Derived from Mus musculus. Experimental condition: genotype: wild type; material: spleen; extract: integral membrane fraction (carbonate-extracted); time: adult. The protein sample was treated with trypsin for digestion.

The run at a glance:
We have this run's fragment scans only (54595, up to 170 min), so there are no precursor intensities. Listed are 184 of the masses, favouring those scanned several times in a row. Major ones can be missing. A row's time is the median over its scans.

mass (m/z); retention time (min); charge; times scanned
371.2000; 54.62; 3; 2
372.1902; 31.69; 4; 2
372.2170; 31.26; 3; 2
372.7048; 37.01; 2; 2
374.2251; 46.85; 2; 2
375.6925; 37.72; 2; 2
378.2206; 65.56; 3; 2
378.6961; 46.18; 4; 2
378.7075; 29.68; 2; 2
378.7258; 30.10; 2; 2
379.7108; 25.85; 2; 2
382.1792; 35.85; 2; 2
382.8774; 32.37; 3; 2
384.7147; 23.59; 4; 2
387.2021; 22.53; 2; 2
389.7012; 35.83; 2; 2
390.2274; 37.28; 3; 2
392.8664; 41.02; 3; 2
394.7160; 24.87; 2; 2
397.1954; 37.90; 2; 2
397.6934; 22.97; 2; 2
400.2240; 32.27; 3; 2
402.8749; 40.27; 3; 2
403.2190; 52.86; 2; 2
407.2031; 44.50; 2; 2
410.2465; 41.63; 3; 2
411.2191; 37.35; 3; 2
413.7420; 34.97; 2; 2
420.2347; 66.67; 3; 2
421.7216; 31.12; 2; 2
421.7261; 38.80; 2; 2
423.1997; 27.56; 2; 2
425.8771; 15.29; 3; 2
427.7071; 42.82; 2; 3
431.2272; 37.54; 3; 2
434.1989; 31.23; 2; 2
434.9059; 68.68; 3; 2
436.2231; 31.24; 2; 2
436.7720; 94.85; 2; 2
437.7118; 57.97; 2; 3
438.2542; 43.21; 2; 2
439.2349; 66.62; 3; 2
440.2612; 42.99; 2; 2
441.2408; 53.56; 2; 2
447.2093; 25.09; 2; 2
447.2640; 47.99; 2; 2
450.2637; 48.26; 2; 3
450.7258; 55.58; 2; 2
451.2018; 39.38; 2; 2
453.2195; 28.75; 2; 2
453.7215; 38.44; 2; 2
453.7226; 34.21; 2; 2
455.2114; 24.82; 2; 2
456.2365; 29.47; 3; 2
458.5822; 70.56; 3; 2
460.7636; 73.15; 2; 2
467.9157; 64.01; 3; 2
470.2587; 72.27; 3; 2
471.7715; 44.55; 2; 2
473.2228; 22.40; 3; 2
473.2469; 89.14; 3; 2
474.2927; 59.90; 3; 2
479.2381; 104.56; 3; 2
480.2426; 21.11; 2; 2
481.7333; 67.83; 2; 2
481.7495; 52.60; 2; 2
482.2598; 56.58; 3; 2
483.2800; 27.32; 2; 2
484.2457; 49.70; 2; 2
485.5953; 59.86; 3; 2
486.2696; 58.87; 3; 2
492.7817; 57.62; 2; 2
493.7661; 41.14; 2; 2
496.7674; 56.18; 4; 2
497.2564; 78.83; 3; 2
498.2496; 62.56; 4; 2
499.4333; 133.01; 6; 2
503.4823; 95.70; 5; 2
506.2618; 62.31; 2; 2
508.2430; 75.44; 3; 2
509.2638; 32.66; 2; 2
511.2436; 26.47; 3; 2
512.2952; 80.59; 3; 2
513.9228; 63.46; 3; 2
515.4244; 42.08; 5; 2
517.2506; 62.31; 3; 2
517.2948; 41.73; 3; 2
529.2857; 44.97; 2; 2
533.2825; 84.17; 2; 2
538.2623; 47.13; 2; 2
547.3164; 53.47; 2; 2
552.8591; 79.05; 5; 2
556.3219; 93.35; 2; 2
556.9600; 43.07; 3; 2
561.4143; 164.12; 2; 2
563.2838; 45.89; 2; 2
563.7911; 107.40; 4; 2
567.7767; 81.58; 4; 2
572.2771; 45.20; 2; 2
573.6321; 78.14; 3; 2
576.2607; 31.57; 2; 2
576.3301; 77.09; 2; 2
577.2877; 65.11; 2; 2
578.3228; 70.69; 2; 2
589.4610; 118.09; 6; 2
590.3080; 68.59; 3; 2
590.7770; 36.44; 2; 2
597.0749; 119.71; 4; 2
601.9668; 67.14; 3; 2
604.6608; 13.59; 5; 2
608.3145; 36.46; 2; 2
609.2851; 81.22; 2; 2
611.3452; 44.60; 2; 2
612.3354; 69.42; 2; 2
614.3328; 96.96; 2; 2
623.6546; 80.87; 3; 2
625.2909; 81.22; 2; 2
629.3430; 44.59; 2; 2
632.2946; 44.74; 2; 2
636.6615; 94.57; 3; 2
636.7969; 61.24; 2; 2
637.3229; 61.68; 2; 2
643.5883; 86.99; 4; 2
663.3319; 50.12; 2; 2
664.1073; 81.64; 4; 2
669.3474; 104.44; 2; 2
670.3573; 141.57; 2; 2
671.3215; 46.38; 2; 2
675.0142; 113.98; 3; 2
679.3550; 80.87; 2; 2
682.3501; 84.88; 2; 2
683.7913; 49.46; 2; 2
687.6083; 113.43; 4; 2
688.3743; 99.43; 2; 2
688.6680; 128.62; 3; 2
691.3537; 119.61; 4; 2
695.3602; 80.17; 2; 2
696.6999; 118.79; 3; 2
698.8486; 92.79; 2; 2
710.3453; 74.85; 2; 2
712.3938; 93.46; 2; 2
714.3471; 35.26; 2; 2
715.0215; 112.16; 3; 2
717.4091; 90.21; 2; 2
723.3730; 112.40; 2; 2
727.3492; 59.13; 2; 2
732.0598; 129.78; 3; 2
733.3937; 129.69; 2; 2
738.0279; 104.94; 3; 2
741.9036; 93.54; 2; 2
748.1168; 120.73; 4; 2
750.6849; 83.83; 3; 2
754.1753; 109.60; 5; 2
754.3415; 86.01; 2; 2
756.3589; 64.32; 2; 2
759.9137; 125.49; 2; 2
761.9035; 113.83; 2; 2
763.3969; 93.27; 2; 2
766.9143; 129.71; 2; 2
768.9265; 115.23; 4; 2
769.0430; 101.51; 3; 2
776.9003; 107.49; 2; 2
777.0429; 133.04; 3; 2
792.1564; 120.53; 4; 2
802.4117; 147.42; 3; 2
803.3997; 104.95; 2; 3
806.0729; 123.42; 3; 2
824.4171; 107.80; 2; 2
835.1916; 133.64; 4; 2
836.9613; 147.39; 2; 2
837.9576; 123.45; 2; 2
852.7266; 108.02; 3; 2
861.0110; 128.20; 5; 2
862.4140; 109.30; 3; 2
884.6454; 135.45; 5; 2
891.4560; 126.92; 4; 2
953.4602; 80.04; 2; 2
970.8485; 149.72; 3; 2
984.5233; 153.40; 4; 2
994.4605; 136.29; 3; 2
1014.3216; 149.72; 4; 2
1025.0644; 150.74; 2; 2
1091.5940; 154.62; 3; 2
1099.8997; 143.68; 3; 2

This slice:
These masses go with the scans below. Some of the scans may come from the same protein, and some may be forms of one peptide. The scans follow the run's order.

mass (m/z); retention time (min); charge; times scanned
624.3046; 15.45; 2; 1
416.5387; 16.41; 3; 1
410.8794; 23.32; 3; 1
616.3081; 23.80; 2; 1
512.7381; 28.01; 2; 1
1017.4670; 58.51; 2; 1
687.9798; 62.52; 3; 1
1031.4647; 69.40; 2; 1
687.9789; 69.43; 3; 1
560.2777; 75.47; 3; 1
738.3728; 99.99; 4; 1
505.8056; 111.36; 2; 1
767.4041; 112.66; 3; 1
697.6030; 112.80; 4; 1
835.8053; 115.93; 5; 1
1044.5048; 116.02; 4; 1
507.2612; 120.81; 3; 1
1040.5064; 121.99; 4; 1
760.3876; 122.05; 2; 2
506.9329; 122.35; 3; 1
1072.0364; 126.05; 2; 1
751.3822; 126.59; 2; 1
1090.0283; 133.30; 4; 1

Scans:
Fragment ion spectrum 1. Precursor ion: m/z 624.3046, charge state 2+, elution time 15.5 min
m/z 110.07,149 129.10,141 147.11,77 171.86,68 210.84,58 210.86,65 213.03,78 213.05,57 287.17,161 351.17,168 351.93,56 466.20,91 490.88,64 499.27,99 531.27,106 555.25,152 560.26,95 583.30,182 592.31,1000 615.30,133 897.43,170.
What each peak is: precursor-64^2+ 592.31, b8 897.43, y3 351.17, y3-64 287.17, b5 555.25, y1-18 129.10, precursor-18^2+ 615.30, y9^2+ 531.27, y9-64^2+ 499.27, y4 466.20, y1 147.11
Proposed peptide: ADRPDKVN[Deamidated]GM[Oxidation]K
Assignment confidence: firm
Not ruled out: none in contention
Protein: Receptor-type tyrosine-protein phosphatase C (Ptprc, P06800)

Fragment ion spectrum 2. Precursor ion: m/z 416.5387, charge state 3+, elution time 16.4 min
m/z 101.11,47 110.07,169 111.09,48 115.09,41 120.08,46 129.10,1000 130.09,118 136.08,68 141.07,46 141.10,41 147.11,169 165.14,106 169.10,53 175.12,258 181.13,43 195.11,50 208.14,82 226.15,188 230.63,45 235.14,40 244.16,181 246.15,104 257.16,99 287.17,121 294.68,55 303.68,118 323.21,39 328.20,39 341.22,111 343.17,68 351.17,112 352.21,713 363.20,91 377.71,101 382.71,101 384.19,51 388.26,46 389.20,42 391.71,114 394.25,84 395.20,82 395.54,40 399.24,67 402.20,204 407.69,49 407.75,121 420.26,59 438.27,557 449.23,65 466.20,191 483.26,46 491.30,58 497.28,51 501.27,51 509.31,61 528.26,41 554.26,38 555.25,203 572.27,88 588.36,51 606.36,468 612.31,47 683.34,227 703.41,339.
The same neutral mass as scan 1, in a different charge state. Shared peaks include that scan's b5, y1, y3 and y4.
What each peak is: y1-18 129.10, b6 683.34, y4-64 402.20, b5 555.25, y4 466.20, y1 147.11, y3-64 287.17, y1-17 130.09, b7^2+ 391.71, y3 351.17, b7-18^2+ 382.71, precursor-64^3+ 395.20, b3 343.17, b8^2+ 449.23, y5-64 501.27, imm K 101.11
Proposed peptide: ADRPDKVN[Deamidated]GM[Oxidation]K
Assignment confidence: firm
Not ruled out: none in contention
Protein: Receptor-type tyrosine-protein phosphatase C (Ptprc, P06800)

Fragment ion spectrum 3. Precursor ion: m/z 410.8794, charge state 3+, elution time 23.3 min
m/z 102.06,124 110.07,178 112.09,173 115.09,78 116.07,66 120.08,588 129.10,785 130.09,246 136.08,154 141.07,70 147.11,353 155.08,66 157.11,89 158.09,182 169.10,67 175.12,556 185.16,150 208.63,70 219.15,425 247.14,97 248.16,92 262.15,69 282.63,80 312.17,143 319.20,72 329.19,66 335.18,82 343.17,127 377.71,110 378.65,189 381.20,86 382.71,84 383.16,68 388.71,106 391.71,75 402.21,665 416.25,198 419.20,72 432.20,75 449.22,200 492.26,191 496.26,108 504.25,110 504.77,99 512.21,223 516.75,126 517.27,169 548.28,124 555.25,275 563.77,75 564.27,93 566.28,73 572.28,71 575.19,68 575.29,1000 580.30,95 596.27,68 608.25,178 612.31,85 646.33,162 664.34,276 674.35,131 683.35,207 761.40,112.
Compared with scan 2, this peptide measures about 16.98 Da lighter. The peaks in common include that scan's b3, b5, b6, b7^2+ and y1. Shifted by that mass: scan 2's y4 to 449.22.
What each peak is: y1-18 129.10, y1 147.11, b5 555.25, y1-17 130.09, b6 683.35, y4 449.22, imm R-17 112.09, b3 343.17, y5 548.28, y10^2+ 580.30, b7-18^2+ 382.71, y3 335.18, b7^2+ 391.71, y4-17 432.20
Proposed peptide: ADRPDKVNGMK
Assignment confidence: firm
Not ruled out: none in contention
Protein: Receptor-type tyrosine-protein phosphatase C (Ptprc, P06800)

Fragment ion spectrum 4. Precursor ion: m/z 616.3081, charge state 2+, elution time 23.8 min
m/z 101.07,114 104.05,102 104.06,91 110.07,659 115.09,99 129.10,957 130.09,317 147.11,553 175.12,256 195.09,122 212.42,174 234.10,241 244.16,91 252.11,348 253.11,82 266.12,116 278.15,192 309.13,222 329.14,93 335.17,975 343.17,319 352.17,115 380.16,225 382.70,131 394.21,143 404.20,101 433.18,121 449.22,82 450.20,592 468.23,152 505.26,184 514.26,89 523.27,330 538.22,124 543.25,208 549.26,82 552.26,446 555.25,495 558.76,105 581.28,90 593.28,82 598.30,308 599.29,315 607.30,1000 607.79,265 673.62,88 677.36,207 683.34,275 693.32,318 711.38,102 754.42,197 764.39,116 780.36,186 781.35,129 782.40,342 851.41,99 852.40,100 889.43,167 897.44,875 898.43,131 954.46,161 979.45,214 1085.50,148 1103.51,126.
Against scan 3, this peptide measures about 0.99 Da heavier. The peaks in common include scan 3's b3, b5, b6, y1 and y3. Moved by the same mass: that scan's y4 to 450.20, y5 to 549.26.
What each peak is: precursor-18^2+ 607.30, y3 335.17, y1-18 129.10, b8 897.44, y4 450.20, y1 147.11, b5 555.25, b7 782.40, y9^2+ 523.27, b3 343.17, y1-17 130.09, b6 683.34, precursor-17^2+ 607.79, b10^2+ 543.25, y6 677.36, a7 754.42, y2 278.15, y8 889.43, b9 954.46, b10 1085.50, b7-18^2+ 382.70, b5-17 538.22, b7-18 764.39, imm M 104.05, y9-18^2+ 514.26, b8^2+ 449.22, y5 549.26
Proposed peptide: ADRPDKVN[Deamidated]GMK
Assignment confidence: firm
Not ruled out: none in contention
Protein: Receptor-type tyrosine-protein phosphatase C (Ptprc, P06800)

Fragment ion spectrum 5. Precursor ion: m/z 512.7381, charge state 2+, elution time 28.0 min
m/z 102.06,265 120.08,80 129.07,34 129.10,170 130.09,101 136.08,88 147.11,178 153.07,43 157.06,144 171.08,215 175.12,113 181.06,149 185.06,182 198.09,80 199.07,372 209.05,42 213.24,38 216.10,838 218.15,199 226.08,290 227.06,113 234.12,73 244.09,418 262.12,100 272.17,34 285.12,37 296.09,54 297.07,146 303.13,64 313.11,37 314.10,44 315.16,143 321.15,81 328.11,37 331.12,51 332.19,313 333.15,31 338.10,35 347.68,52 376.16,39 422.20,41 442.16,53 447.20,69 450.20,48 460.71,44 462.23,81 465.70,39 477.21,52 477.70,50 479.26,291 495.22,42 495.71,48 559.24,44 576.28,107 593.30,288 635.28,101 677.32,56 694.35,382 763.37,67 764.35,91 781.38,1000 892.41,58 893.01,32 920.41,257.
What each peak is: y7 781.38, a2 216.10, b2 244.09, y6 694.35, y3 332.19, y4 479.26, b2-18 226.08, y5 593.30, imm E 102.06, y2 218.15, y1 147.11, y1-18 129.10, y3-17 315.16, b2-17 227.06, y5-17 576.28, y1-17 130.09, int(NF) 262.12, y7-17 764.35, y4-17 462.23, imm F 120.08, int(NF-28) 234.12, y8-17^2+ 447.20, y7-18 763.37, a3 303.13, y8-18 892.41, y6-17 677.32, y6^2+ 347.68, int(TNFN) 477.21, b3 331.12, int(STNF) 450.20, b3-17 314.10, int(NFN) 376.16, b3-18 313.11, int(FNA) 333.15
Proposed peptide: NESTNFNAK
Assignment confidence: firm
Not ruled out: none in contention
Protein: Receptor-type tyrosine-protein phosphatase C (Ptprc, P06800)

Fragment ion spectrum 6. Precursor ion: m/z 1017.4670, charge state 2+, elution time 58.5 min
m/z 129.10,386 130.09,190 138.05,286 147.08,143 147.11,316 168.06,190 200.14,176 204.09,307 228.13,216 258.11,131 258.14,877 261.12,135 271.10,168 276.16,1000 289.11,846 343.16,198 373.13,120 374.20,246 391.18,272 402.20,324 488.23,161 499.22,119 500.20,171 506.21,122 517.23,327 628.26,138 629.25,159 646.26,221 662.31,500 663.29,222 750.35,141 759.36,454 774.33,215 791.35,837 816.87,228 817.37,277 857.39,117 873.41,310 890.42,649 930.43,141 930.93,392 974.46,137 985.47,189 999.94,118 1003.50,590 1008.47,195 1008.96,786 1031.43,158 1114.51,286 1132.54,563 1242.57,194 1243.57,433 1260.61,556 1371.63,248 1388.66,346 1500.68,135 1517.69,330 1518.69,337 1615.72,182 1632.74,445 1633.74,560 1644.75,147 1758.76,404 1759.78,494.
What each peak is: y2 276.16, y2-18 258.14, b3 289.11, y6 791.35, precursor-17^2+ 1008.96, y7 890.42, y8 1003.50, y9 1132.54, y13 isotope 1633.74, y10 1260.61, y5 662.31, b15 isotope 1759.78, y12^2+ 759.36, y13 1632.74, b11 1243.57, b15 1758.76, y1-18 129.10, y11 1388.66, y12 isotope 1518.69, y12 1517.69, b5 517.23, b4 402.20, y1 147.11, y14^2+ 873.41, y13^2+ isotope 817.37, y3 391.18, y11-17 1371.63, a4 374.20, y13^2+ 816.87, b6 646.26, int(NL) 228.13, b7 774.33, int(NLD) 343.16, precursor-18^2+ 1008.47, y1-17 130.09, y13-17 1615.72, int(NL-28) 200.14, b5-17 500.20, b3-18 271.10, b6-17 629.25, b9 1031.43, a2 147.08, y15^2+ 930.43, y12-18^2+ 750.35, b6-18 628.26, y12-17 1500.68, a3 261.12, y4 506.21, int(DEQ) 373.13, b5-18 499.22
Proposed peptide: SSNLDEQQELVERDDEK
Assignment confidence: firm
Not ruled out: none in contention
Protein: Receptor-type tyrosine-protein phosphatase C (Ptprc, P06800)

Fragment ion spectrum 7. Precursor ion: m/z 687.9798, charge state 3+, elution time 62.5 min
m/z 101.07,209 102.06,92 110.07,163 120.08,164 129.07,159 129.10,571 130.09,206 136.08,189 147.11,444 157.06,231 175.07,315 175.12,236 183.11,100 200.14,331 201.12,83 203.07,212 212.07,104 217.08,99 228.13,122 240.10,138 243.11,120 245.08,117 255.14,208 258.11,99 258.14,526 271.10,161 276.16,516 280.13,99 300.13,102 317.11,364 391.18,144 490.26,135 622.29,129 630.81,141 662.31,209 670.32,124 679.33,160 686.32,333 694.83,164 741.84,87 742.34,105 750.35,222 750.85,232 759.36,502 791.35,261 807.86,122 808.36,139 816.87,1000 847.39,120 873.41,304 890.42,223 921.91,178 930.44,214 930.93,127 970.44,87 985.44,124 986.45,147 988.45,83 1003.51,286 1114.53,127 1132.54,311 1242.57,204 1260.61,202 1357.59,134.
Relative to scan 6, the neutral mass is about 28.00 Da heavier. The peaks in common include that scan's y7, y8, y9, y10, y12^2+, y13^2+, y14^2+ and y15^2+. Shifted by that mass: scan 6's b3 to 317.11.
What each peak is: y13^2+ 816.87, y1-18 129.10, y2-18 258.14, y2 276.16, y12^2+ 759.36, y1 147.11, b3 317.11, y11-17^2+ 686.32, int(NL-28) 200.14, a2 175.07, y9 1132.54, y14^2+ 873.41, y8 1003.51, y6 791.35, y12-17^2+ 750.85, y7 890.42, y12-18^2+ 750.35, y15^2+ 930.44, b2 203.07, imm Q 101.07, y5 662.31, y1-17 130.09, y10 1260.61, y11^2+ 694.83, y3 391.18, y10^2+ 630.81, y13-17^2+ 808.36, int(EQ-18) 240.10, y10-17^2+ 622.29, y9-18 1114.53, int(NL) 228.13, y13-18^2+ 807.86, int(DE) 245.08, int(EQ) 258.11, int(DE-28) 217.08, imm E 102.06
Proposed peptide: [Formyl]-SSNLDEQQELVERDDEK
Assignment confidence: fair
Not ruled out: SS[Formyl]NLDEQQELVERDDEK [speculative]; S[Formyl]SNLDEQQELVERDDEK [speculative]
Protein: Receptor-type tyrosine-protein phosphatase C (Ptprc, P06800)

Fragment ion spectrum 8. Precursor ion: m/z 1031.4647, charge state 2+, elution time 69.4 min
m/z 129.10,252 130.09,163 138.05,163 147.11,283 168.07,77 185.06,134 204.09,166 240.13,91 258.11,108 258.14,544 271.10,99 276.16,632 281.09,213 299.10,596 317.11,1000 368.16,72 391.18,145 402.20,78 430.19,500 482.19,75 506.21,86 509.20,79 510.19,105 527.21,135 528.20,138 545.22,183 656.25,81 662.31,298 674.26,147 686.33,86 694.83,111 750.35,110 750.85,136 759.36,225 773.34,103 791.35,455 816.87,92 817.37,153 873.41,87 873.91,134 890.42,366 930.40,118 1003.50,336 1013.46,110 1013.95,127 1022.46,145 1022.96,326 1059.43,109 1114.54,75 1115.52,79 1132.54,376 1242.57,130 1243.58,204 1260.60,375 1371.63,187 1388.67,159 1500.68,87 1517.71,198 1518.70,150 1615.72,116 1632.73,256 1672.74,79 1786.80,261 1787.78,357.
Relative to scan 6, this peptide measures about 28.00 Da heavier. Shared peaks include that scan's y9, y10, y11, y12, y12^2+, y13, y13^2+ and y14^2+. Moved by the same mass: scan 6's b3 to 317.11, b4 to 430.19, b5 to 545.22, b6 to 674.26, b9 to 1059.43.
What each peak is: b3 317.11, y2 276.16, b3-18 299.10, y2-18 258.14, b4 430.19, y6 791.35, y9 1132.54, y10 1260.60, y7 890.42, y8 1003.50, precursor-17^2+ 1022.96, y5 662.31, y1 147.11, y13 1632.73, y1-18 129.10, y12^2+ 759.36, y10-17 1243.58, y12 1517.71, y11-17 1371.63, b5 545.22, y1-17 130.09, y11 1388.67, y13^2+ isotope 817.37, b6 674.26, precursor-18^2+ 1022.46, y3 391.18, b5-17 528.20, y12-17^2+ 750.85, b5-18 527.21, y14^2+ isotope 873.91, b2-18 185.06, y13-17 1615.72, y11^2+ 694.83, y12-18^2+ 750.35, b9 1059.43, int(EQ) 258.11, y6-18 773.34, y13^2+ 816.87, y12-17 1500.68, y14^2+ 873.41, y4 506.21, y11-17^2+ 686.33, b6-18 656.25, y9-17 1115.52, a4 402.20, y9-18 1114.54
Proposed peptide: [Formyl]-SSNLDEQQELVERDDEK
Assignment confidence: good
Not ruled out: none in contention
Protein: Receptor-type tyrosine-protein phosphatase C (Ptprc, P06800)

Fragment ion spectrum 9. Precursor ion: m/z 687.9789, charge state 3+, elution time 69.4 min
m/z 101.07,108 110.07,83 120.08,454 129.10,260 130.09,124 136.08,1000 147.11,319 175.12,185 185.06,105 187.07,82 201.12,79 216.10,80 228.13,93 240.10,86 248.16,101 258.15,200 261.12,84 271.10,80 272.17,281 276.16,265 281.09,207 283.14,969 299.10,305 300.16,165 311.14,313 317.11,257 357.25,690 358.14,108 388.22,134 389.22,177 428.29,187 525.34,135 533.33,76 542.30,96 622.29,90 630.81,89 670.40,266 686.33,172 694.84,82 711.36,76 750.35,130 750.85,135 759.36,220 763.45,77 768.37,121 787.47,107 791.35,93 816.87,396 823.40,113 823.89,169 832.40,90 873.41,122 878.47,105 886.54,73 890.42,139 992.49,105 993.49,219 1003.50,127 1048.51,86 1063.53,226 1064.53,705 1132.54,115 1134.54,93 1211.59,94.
Same neutral mass as scan 8, at another charge and at about the same time. Shared peaks include scan 8's y6, y7, y8, y9, y11^2+, y12^2+, y13^2+ and y14^2+.
What each peak is: y13^2+ 816.87, y1 147.11, b3-18 299.10, y2 276.16, y1-18 129.10, b3 317.11, y12^2+ 759.36, y2-18 258.15, y7 890.42, y12-18^2+ isotope 750.85, y12-18^2+ 750.35, y8 1003.50, y1-17 130.09, y14^2+ 873.41, y9 1132.54, imm Q 101.07, b2-18 185.06, y6 791.35, y10-17^2+ 622.29, y10^2+ 630.81, y11^2+ 694.84
Proposed peptide: [Formyl]-SSNLDEQQELVERDDEK
Assignment confidence: fair
Not ruled out: SS[Formyl]NLDEQQELVERDDEK [speculative]; S[Formyl]SNLDEQQELVERDDEK [speculative]
Protein: Receptor-type tyrosine-protein phosphatase C (Ptprc, P06800)

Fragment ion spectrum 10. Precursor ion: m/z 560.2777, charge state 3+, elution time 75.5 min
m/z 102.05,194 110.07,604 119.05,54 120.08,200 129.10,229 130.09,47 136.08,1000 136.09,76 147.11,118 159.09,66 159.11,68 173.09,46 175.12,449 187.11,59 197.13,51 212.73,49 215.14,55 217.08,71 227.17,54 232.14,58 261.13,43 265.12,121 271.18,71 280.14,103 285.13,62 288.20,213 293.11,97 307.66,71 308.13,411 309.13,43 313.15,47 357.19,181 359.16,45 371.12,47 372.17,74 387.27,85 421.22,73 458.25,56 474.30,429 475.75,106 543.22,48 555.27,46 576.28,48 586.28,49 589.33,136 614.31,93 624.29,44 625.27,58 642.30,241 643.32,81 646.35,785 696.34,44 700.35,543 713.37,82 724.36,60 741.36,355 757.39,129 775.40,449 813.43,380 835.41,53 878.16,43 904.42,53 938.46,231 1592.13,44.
What each peak is: imm Y 136.08, y6 646.35, imm H 110.07, y7 775.40, y1 175.12, y4 474.30, b7 741.36, b6 642.30, y8 938.46, y2 288.20, imm F 120.08, imm E 102.05, y5 589.33, y7-18 757.39, int(YE-28) 265.12, int(YE) 293.11, a6 614.31, y3 387.27, a7 713.37, int(SFH) 372.17, y2-17 271.18, a2 159.11, int(FH) 285.13, b2 187.11, b6-17 625.27, b8 904.42, int(GDSV) 359.16, b6-18 624.29, int(HNG) 309.13
Proposed peptide: VSFHNGVYEGDSVIR
Assignment confidence: firm
Not ruled out: none in contention
Protein: Receptor-type tyrosine-protein phosphatase C (Ptprc, P06800)

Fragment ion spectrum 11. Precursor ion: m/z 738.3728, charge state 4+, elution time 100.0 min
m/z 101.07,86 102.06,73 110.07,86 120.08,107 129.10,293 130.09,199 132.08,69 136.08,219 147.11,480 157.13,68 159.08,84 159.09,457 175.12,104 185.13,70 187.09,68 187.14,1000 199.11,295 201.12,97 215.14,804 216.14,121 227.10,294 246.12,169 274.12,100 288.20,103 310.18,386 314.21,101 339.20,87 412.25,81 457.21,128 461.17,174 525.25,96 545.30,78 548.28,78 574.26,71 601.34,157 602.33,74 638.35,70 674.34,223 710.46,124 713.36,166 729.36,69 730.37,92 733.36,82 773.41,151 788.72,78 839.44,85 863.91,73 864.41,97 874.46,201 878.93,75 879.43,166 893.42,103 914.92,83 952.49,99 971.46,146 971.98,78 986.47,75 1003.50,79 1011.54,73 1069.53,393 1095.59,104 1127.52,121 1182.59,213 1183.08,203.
What each peak is: a2 187.14, b2 215.14, y1 147.11, imm W 159.09, y19^2+ 1069.53, y2 310.18, int(PE-28) 199.11, int(PE) 227.10, y1-18 129.10, imm Y 136.08, y21^2+ 1182.59, y1-17 130.09, y3 461.17, int(SW-28) 246.12, y19^3+ 713.36, y17^2+ 971.46, y9 1127.52, int(SK) 216.14, y7 893.42, b3 314.21, int(SW) 274.12, b18-17^2+ 952.49, y15^2+ isotope 864.41, imm H 110.07, int(SA) 159.08, int(PVSK) 412.25, y21^3+ 788.72, imm E 102.06, y15^2+ 863.91, y4 574.26, int(PEPVSK) 638.35
Proposed peptide: TLVSWPEPVSKPESASKPHGYVLC[Trioxidation]YK
Assignment confidence: tentative
Not ruled out: none in contention
Protein: Receptor-type tyrosine-protein phosphatase C (Ptprc, P06800), if the peptide is right

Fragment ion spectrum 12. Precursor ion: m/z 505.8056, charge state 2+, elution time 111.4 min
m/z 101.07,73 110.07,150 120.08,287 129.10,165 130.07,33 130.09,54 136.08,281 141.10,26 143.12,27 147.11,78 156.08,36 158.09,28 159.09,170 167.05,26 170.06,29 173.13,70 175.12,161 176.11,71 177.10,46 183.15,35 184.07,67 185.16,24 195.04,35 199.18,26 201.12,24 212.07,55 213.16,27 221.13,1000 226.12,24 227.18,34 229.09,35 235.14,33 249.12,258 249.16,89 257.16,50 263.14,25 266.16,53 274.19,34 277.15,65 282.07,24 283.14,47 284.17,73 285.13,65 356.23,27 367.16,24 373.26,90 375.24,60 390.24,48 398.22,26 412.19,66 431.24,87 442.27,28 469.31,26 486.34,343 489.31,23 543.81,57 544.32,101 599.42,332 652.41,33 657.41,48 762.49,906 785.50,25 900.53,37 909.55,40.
What each peak is: a2 221.13, y6 762.49, y4 486.34, y5 599.42, imm F 120.08, imm Y 136.08, b2 249.12, y1 175.12, y3 373.26, int(YI-28) 249.16, b3 412.19, int(YI) 277.15, y2-17 257.16, int(YIL) 390.24, y7 909.55, y2 274.19, int(IL) 227.18, y1-17 158.09, y3-17 356.23, int(LV) 213.16, int(IL-28) 199.18, y4-17 469.31, int(LV-28) 185.16, int(YILV) 489.31
Proposed peptide: TFYILVVR
Assignment confidence: firm
Not ruled out: none in contention
Protein: Receptor-type tyrosine-protein phosphatase C (Ptprc, P06800)
Further peaks fit a co-eluting peptide: NNSLWDKLIFHK [z=3] - y1 147.11, b2 229.09, y2 284.17, y3 431.24, y5 657.41, y6 785.50, y7 900.53

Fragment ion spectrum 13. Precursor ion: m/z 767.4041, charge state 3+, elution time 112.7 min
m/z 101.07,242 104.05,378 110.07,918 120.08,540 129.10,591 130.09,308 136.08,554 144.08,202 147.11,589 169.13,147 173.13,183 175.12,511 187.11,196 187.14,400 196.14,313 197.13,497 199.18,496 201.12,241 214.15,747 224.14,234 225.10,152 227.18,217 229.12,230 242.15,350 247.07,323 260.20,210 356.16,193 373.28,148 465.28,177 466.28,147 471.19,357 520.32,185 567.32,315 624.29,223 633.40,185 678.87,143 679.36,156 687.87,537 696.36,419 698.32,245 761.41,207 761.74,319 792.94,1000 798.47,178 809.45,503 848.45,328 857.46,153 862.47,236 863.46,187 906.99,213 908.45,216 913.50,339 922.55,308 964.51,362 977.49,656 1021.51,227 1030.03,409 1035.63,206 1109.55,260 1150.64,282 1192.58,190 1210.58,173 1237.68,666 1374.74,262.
What each peak is: y13^2+ 792.94, imm H 110.07, a2 214.15, y10 1237.68, imm Y 136.08, y11^2+ 687.87, y1 175.12, y6 809.45, int(IL-28) 199.18, y5 696.36, y17^2+ 1030.03, imm M 104.05, y16^2+ 964.51, b4-17 471.19, b2 242.15, y14-18^2+ 848.45, int(MD) 247.07, precursor-17^3+ 761.74, y4 567.32, y7 922.55, y9 1150.64, y11 1374.74, b6-18 698.32, a1 101.07, int(VE-28) 201.12, b2-18 224.14, int(VE) 229.12, y17-17^2+ 1021.51, b11-18^2+ 624.29, int(IL) 227.18, b8-18 908.45, y15^2+ 906.99, precursor-18^3+ 761.41, y8 1035.63, b3-17 356.16, y11-17^2+ 679.36, y14^2+ 857.46, int(HS) 225.10, y3 466.28, y11-18^2+ 678.87
Proposed peptide: QLMDVEPIHSDILLETYKR
Assignment confidence: firm
Not ruled out: none in contention
Protein: Receptor-type tyrosine-protein phosphatase C (Ptprc, P06800)

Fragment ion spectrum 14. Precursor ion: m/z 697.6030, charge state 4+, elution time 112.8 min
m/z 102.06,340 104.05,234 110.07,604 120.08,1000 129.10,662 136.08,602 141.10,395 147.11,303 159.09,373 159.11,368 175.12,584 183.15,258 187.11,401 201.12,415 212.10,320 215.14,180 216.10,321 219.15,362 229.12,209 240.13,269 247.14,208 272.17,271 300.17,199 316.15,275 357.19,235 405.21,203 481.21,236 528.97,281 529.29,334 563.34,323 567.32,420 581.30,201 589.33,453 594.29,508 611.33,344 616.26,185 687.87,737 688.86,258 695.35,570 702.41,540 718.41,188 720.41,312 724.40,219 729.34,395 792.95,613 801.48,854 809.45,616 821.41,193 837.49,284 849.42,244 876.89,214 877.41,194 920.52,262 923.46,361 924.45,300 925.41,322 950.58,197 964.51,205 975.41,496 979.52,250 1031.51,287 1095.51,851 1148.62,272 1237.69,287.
Against scan 13, this peptide measures about 487.19 Da heavier. Recurring here: scan 13's y1, y4, y6, y10, y11^2+, y13^2+ and y16^2+. Shifted by that mass: that scan's b2 to 729.34 (b6 here).
What each peak is: y11^2+ 687.87, y6 809.45, y13^2+ 792.95, imm H 110.07, imm Y 136.08, y1 175.12, b8 975.41, y4 567.32, b6 729.34, imm E 102.06, y10 1237.69, y13^3+ 528.97, int(SDI) 316.15, imm M 104.05, b15^2+ 876.89, y16^2+ 964.51, b5 616.26
Proposed peptide: DDEKQLMDVEPIHSDILLETYKR
Assignment confidence: firm
Not ruled out: none in contention
Protein: Receptor-type tyrosine-protein phosphatase C (Ptprc, P06800)

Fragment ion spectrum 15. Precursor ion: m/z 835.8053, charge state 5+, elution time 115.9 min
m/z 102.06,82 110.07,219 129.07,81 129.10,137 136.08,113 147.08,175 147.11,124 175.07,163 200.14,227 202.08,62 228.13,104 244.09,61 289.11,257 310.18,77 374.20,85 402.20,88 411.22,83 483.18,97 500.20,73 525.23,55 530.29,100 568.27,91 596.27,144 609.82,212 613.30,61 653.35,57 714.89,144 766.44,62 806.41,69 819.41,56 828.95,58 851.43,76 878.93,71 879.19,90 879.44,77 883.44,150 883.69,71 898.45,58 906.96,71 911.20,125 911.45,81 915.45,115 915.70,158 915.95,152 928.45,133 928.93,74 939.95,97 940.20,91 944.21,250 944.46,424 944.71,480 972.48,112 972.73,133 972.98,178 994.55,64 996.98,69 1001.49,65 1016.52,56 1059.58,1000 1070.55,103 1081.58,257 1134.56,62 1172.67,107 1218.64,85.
Against scan 6, this peptide measures about 2141.07 Da heavier. Recurring here: that scan's b3, b4 and y1.
What each peak is: y9 1081.58, b3 289.11, imm H 110.07, y10^2+ 609.82, a2 147.08, b2 175.07, y12^2+ 714.89, y1-18 129.10, y1 147.11, imm Y 136.08, b4 402.20, y10 1218.64, a4 374.20, y3 411.22, imm E 102.06, y2 310.18, b5-17 500.20, y20^3+ 806.41, y8 994.55, y28^3+ 1134.56, y6 766.44, y14^2+ 828.95, y5 653.35, y17^2+ 1016.52
Proposed peptide: SSNLDEQQELVERDDEKQLM[Oxidation]DVEPIHSDILLETYK
Assignment confidence: good
Not ruled out: none in contention
Protein: Receptor-type tyrosine-protein phosphatase C (Ptprc, P06800)

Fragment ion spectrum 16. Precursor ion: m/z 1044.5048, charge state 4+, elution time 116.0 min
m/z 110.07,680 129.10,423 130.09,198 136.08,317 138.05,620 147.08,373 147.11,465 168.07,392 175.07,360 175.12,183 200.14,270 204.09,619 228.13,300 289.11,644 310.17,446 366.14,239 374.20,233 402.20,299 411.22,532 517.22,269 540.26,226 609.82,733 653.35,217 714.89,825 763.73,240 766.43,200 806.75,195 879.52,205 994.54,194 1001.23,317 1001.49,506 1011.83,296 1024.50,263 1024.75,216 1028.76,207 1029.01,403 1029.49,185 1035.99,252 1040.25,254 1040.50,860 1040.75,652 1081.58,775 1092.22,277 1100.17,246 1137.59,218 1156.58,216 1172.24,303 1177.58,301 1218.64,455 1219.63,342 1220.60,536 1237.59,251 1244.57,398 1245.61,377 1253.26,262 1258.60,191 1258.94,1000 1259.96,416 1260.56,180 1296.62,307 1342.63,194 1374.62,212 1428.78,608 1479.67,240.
Same neutral mass as scan 15, at another charge and at about the same time. The peaks in common include that scan's y3, y5, y6, y8, y9, y10, y10^2+ and y12^2+.
What each peak is: precursor-17^4+ isotope 1040.50, y12^2+ 714.89, y9 1081.58, y10^2+ 609.82, imm H 110.07, precursor-17^4+ 2nd isotope 1040.75, b3 289.11, y12 1428.78, y3 411.22, y1 147.11, y10 1218.64, y2 310.17, y1-18 129.10, a2 147.08, b2 175.07, imm Y 136.08, int(NL) 228.13, b4 402.20, int(NL-28) 200.14, b5 517.22, precursor-17^4+ 1040.25, a4 374.20, y4 540.26, y5 653.35, y7 879.52, y6 766.43, y1-17 130.09, y8 994.54, y31^3+ 1258.60
Proposed peptide: SSNLDEQQELVERDDEKQLM[Oxidation]DVEPIHSDILLETYK
Assignment confidence: good
Not ruled out: none in contention
Protein: Receptor-type tyrosine-protein phosphatase C (Ptprc, P06800)

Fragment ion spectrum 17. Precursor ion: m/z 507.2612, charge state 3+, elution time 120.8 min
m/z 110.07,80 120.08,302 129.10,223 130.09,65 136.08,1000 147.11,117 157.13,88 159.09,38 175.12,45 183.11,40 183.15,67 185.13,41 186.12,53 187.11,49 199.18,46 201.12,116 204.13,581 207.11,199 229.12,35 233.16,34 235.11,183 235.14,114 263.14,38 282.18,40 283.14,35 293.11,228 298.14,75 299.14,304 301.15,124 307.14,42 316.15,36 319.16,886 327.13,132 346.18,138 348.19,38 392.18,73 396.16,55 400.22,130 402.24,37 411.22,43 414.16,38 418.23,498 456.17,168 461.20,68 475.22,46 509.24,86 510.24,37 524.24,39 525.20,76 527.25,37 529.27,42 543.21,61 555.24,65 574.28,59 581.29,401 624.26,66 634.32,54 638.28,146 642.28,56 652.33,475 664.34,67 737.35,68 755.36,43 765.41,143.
What each peak is: imm Y 136.08, y3 319.16, y2 204.13, y4 418.23, y6 652.33, y5 581.29, a2 299.14, int(YE) 293.11, y1-18 129.10, int(AY-28) 207.11, int(AY) 235.11, b3 456.17, y7 765.41, b2 327.13, y4-18 400.22, y3-18 301.15, y1 147.11, int(SL) 201.12, int(YV-28) 235.14, int(LA-28) 157.13, int(YEV) 392.18, b6-18 737.35, b5-18 624.26, b4 555.24, y1-17 130.09, b5 642.28, y2-18 186.12, y2-17 187.11, b6 755.36, int(LA) 185.13, int(SL-18) 183.11, int(YV) 263.14, int(LAY) 348.19, a4 527.25, int(EV) 229.12
Proposed peptide: YYEVSLLAYVN[Deamidated]GK
Assignment confidence: firm
Not ruled out: none in contention
Protein: Receptor-type tyrosine-protein phosphatase C (Ptprc, P06800)

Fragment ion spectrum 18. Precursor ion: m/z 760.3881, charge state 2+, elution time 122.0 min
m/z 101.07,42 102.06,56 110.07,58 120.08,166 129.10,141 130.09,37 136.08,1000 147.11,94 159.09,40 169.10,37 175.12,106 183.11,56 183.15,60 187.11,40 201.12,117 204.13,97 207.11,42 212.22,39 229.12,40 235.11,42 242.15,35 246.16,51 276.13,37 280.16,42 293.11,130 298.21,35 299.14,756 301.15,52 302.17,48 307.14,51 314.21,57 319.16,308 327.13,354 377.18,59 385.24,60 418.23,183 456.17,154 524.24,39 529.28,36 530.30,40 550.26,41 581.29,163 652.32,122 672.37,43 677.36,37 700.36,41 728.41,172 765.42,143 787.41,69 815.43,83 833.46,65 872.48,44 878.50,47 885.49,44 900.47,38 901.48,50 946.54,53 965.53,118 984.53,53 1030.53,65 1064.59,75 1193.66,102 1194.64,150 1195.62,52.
The same neutral mass as scan 17, at another charge. Shared peaks include scan 17's b3, y1, y2, y3, y4, y5, y6 and y7.
What each peak is: imm Y 136.08, a2 299.14, b2 327.13, y3 319.16, y4 418.23, y5 581.29, b3 456.17, y7 765.42, y1-18 129.10, int(YE) 293.11, y6 652.32, y9 965.53, int(SL) 201.12, y11 1193.66, y2 204.13, y1 147.11, y10 1064.59, int(SLLA) 385.24, int(SLL) 314.21, imm E 102.06, int(SL-18) 183.11, y3-18 301.15, y8 878.50, int(AY-28) 207.11, int(AY) 235.11, int(EV) 229.12, y2-17 187.11, y1-17 130.09, int(LLA) 298.21
Proposed peptide: YYEVSLLAYVN[Deamidated]GK
Assignment confidence: firm
Not ruled out: none in contention
Protein: Receptor-type tyrosine-protein phosphatase C (Ptprc, P06800)

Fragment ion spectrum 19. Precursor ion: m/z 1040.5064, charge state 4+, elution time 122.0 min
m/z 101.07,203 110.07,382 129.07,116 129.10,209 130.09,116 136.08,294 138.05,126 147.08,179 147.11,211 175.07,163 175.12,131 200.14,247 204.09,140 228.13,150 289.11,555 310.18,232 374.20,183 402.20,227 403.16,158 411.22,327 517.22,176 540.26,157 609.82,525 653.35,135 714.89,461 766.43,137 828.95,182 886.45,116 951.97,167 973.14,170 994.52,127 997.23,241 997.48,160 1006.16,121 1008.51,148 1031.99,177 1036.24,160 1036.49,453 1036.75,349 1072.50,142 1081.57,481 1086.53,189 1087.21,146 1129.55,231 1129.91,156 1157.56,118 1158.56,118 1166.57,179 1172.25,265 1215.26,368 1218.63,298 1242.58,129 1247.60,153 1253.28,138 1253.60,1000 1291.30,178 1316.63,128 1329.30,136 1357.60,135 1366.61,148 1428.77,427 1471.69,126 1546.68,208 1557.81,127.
Against scan 16, the neutral mass is about 15.99 Da lighter. Recurring here: scan 16's y4, y5, y6, y9, y10, y10^2+, y12 and y12^2+. Moved by the same mass, divided by the ion's charge: scan 16's y31^3+ to 1253.28.
What each peak is: b3 289.11, y10^2+ 609.82, y9 1081.57, y12^2+ 714.89, precursor-17^4+ isotope 1036.49, y12 1428.77, imm H 110.07, precursor-17^4+ 2nd isotope 1036.75, y3 411.22, y10 1218.63, imm Y 136.08, int(NL-28) 200.14, y2 310.18, b4 402.20, y1 147.11, y1-18 129.10, imm Q 101.07, y27^3+ 1086.53, a4 374.20, y14^2+ 828.95, a2 147.08, b5 517.22, y16^2+ 951.97, b2 175.07, precursor-17^4+ 1036.24, y4 540.26, int(NL) 228.13, y17^2+ 1008.51, b18^2+ 1072.50, y31^3+ 1253.28, y6 766.43, b23-17^2+ 1357.60, y5 653.35, y13 1557.81, y1-17 130.09, y15^2+ 886.45
Proposed peptide: SSNLDEQQELVERDDEKQLMDVEPIHSDILLETYK
Assignment confidence: firm
Not ruled out: none in contention
Protein: Receptor-type tyrosine-protein phosphatase C (Ptprc, P06800)

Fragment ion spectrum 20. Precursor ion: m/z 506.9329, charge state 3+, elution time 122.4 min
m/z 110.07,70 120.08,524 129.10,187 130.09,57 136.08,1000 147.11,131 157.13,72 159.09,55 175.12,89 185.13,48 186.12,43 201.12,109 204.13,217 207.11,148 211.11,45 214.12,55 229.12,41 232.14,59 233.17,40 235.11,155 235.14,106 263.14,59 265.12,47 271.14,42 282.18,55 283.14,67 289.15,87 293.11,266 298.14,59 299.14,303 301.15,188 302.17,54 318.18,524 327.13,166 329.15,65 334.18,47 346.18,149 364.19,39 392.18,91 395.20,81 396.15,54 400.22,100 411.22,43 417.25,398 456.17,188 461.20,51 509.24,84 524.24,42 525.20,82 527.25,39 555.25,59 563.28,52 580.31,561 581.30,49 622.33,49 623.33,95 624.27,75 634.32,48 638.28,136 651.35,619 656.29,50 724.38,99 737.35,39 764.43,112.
Compared with scan 18, the neutral mass is about 0.98 Da lighter. Shared peaks include scan 18's b2, b3, y1 and y2. Moved by the same mass: scan 18's y3 to 318.18, y4 to 417.25, y5 to 580.31, y6 to 651.35, y7 to 764.43.
What each peak is: imm Y 136.08, y6 651.35, y5 580.31, y3 318.18, y4 417.25, a2 299.14, int(YE) 293.11, y2 204.13, b3 456.17, y3-17 301.15, y1-18 129.10, b2 327.13, int(AY) 235.11, int(AY-28) 207.11, y1 147.11, y7 764.43, int(SL) 201.12, int(YV-28) 235.14, y4-17 400.22, int(YEV) 392.18, b5-18 624.27, int(LA-28) 157.13, int(YV) 263.14, y1-17 130.09, int(VN) 214.12, y5-17 563.28, int(LA) 185.13, y6-17 634.32, int(YE-28) 265.12, int(AYV) 334.18, int(EV-18) 211.11, y2-18 186.12, int(VNG) 271.14, int(EV) 229.12, b6-18 737.35
Proposed peptide: YYEVSLLAYVNGK
Assignment confidence: firm
Not ruled out: none in contention
Protein: Receptor-type tyrosine-protein phosphatase C (Ptprc, P06800)

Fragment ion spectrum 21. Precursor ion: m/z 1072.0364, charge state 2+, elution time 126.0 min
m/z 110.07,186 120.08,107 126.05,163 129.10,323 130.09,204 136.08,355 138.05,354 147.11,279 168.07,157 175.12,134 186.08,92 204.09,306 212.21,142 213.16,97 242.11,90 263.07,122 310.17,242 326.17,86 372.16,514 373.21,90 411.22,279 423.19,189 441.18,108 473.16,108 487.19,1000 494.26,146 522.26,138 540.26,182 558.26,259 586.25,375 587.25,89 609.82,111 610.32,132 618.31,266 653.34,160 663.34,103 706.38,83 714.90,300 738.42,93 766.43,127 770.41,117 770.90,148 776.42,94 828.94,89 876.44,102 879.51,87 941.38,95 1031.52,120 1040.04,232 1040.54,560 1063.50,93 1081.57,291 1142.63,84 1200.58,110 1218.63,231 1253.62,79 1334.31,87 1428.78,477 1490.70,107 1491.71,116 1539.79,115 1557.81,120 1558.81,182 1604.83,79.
Relative to scan 16, this peptide measures about 2031.93 Da lighter. The peaks in common include that scan's y4, y5, y6, y7, y9, y10, y10^2+ and y12.
What each peak is: b4 487.19, b3 372.16, y12 1428.78, b5 586.25, imm Y 136.08, y1-18 129.10, y9 1081.57, y1 147.11, y3 411.22, a5 558.26, y2 310.17, y10 1218.63, y1-17 130.09, b4-64 423.19, imm H 110.07, y4 540.26, y13 isotope 1558.81, y5 653.34, y13-17^2+ 770.90, y4-18 522.26, y10^2+ isotope 610.32, y6 766.43, int(M[Oxidation]D) 263.07, y13 1557.81, y13-18^2+ 770.41, b13 isotope 1491.71, y13-18 1539.79, y10^2+ 609.82, b13 1490.70, int(PIHSDI) 663.34, precursor-17^2+ 1063.50, y14^2+ 828.94, y7 879.51, int(VEP) 326.17
Proposed peptide: [Gln->pyro-Glu]-QLM[Oxidation]DVEPIHSDILLETYK
Assignment confidence: firm
Not ruled out: none in contention
Protein: Receptor-type tyrosine-protein phosphatase C (Ptprc, P06800)

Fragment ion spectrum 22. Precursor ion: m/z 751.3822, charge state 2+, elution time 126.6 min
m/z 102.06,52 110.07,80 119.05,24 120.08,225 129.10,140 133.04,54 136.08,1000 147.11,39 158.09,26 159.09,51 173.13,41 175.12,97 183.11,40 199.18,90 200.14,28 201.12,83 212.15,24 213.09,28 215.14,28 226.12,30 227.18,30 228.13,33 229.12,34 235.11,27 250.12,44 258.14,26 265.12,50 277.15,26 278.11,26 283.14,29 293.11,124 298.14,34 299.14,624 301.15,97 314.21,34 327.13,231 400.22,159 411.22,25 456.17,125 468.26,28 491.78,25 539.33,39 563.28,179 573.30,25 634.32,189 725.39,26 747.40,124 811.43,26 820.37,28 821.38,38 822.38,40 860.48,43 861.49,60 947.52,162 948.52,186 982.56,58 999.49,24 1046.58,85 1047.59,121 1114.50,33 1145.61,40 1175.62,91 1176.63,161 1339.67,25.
Relative to scan 20, this peptide measures about 17.03 Da lighter. The peaks in common include that scan's b2, b3 and y1. Shifted by that mass: scan 20's y3 to 301.15, y4 to 400.22, y5 to 563.28, y6 to 634.32, y7 to 747.40.
What each peak is: imm Y 136.08, a2 299.14, b2 327.13, y6 634.32, y9 isotope 948.52, y5 563.28, y9 947.52, y4 400.22, y1-18 129.10, b3 456.17, y7 747.40, int(YE) 293.11, y3 301.15, y11 1175.62, int(LL-28) 199.18, y10 1046.58, int(SL) 201.12, imm E 102.06, int(YE-28) 265.12, y8 860.48, int(SL-28) 173.13, int(SL-18) 183.11, y1 147.11, int(EV) 229.12, int(SLL) 314.21, int(LL) 227.18, y3-18 283.14, int(AY) 235.11
Proposed peptide: YYEVSLLAYVN[Ammonia-loss]GK
Assignment confidence: fair
Not ruled out: none in contention
Protein: Receptor-type tyrosine-protein phosphatase C (Ptprc, P06800), if the peptide is right

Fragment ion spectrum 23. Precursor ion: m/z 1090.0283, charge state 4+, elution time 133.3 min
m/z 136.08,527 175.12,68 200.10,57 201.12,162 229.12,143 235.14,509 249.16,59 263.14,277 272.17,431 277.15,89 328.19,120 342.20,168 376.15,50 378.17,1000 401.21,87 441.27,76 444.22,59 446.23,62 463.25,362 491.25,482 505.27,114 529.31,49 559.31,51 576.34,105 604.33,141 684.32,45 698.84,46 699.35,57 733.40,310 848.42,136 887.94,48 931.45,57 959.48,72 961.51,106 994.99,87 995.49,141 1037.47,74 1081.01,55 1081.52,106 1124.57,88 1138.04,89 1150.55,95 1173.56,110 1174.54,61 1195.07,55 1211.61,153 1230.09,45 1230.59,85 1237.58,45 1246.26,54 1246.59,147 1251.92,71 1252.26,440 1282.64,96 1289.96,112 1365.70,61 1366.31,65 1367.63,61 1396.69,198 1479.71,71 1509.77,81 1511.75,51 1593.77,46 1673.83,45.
What each peak is: b3 378.17, imm Y 136.08, a2 235.14, b4 491.25, y2 272.17, a4 463.25, y6 733.40, b2 263.14, y12 1396.69, int(DIL) 342.20, int(LS) 201.12, y10 1211.61, int(DI) 229.12, y18^2+ isotope 995.49, b5 604.33, y7 848.42, int(VDI) 328.19, y8 961.51, y20^2+ isotope 1081.52, a5 576.34, y11 1282.64, int(YI) 277.15, y21^2+ 1138.04, y9 1124.57, y3 401.21, y18^2+ 994.99, y13 1509.77, int(VDIL) 441.27, y17^2+ 959.48, y33^3+ 1251.92, y1 175.12, int(YI-28) 249.16, y12^2+ isotope 699.35, y20^2+ 1081.01, b12 1511.75, int(PYD) 376.15, y4 529.31, y12^2+ 698.84
Proposed peptide: YVDILPYDYNRVELSEINGDAGSTYINASYIDGFKEPR
Assignment confidence: firm
Not ruled out: none in contention
Protein: Receptor-type tyrosine-protein phosphatase C (Ptprc, P06800)

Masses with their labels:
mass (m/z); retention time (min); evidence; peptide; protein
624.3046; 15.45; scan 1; ADRPDKVN[Deamidated]GM[Oxidation]K; Ptprc
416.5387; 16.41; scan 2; ADRPDKVN[Deamidated]GM[Oxidation]K; Ptprc
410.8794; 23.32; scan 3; ADRPDKVNGMK; Ptprc
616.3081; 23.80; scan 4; ADRPDKVN[Deamidated]GMK; Ptprc
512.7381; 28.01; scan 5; NESTNFNAK; Ptprc
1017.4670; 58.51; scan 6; SSNLDEQQELVERDDEK; Ptprc
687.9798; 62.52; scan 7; [Formyl]-SSNLDEQQELVERDDEK (site uncertain); Ptprc
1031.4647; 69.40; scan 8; [Formyl]-SSNLDEQQELVERDDEK; Ptprc
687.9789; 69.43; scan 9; [Formyl]-SSNLDEQQELVERDDEK (site uncertain); Ptprc
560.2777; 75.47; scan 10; VSFHNGVYEGDSVIR; Ptprc
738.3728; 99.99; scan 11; TLVSWPEPVSKPESASKPHGYVLC[Trioxidation]YK (only a guess); Ptprc, if the peptide is right
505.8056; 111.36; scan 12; TFYILVVR; Ptprc
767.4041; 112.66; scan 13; QLMDVEPIHSDILLETYKR; Ptprc
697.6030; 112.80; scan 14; DDEKQLMDVEPIHSDILLETYKR; Ptprc
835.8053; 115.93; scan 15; SSNLDEQQELVERDDEKQLM[Oxidation]DVEPIHSDILLETYK; Ptprc
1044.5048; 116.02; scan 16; SSNLDEQQELVERDDEKQLM[Oxidation]DVEPIHSDILLETYK; Ptprc
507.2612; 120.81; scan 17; YYEVSLLAYVN[Deamidated]GK; Ptprc
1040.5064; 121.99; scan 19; SSNLDEQQELVERDDEKQLMDVEPIHSDILLETYK; Ptprc
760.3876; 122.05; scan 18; YYEVSLLAYVN[Deamidated]GK; Ptprc
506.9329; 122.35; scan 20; YYEVSLLAYVNGK; Ptprc
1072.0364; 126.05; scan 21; [Gln->pyro-Glu]-QLM[Oxidation]DVEPIHSDILLETYK; Ptprc
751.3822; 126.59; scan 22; YYEVSLLAYVN[Ammonia-loss]GK (uncertain); Ptprc, if the peptide is right
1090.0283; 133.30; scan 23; YVDILPYDYNRVELSEINGDAGSTYINASYIDGFKEPR; Ptprc

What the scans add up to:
- Scans 1, 2, 3, 4, 5, 6, 7, 8, 9, 10, 12, 13, 14, 15, 16, 17, 18, 19, 20, 21 and 23: 11 peptides of Receptor-type tyrosine-protein phosphatase C (Ptprc, P06800). These scans cover residues 443-455, 471-481, 505-512, 543-566, 598-633 and 672-709 of its 1293 residues. Scans 11 and 22 may belong here too.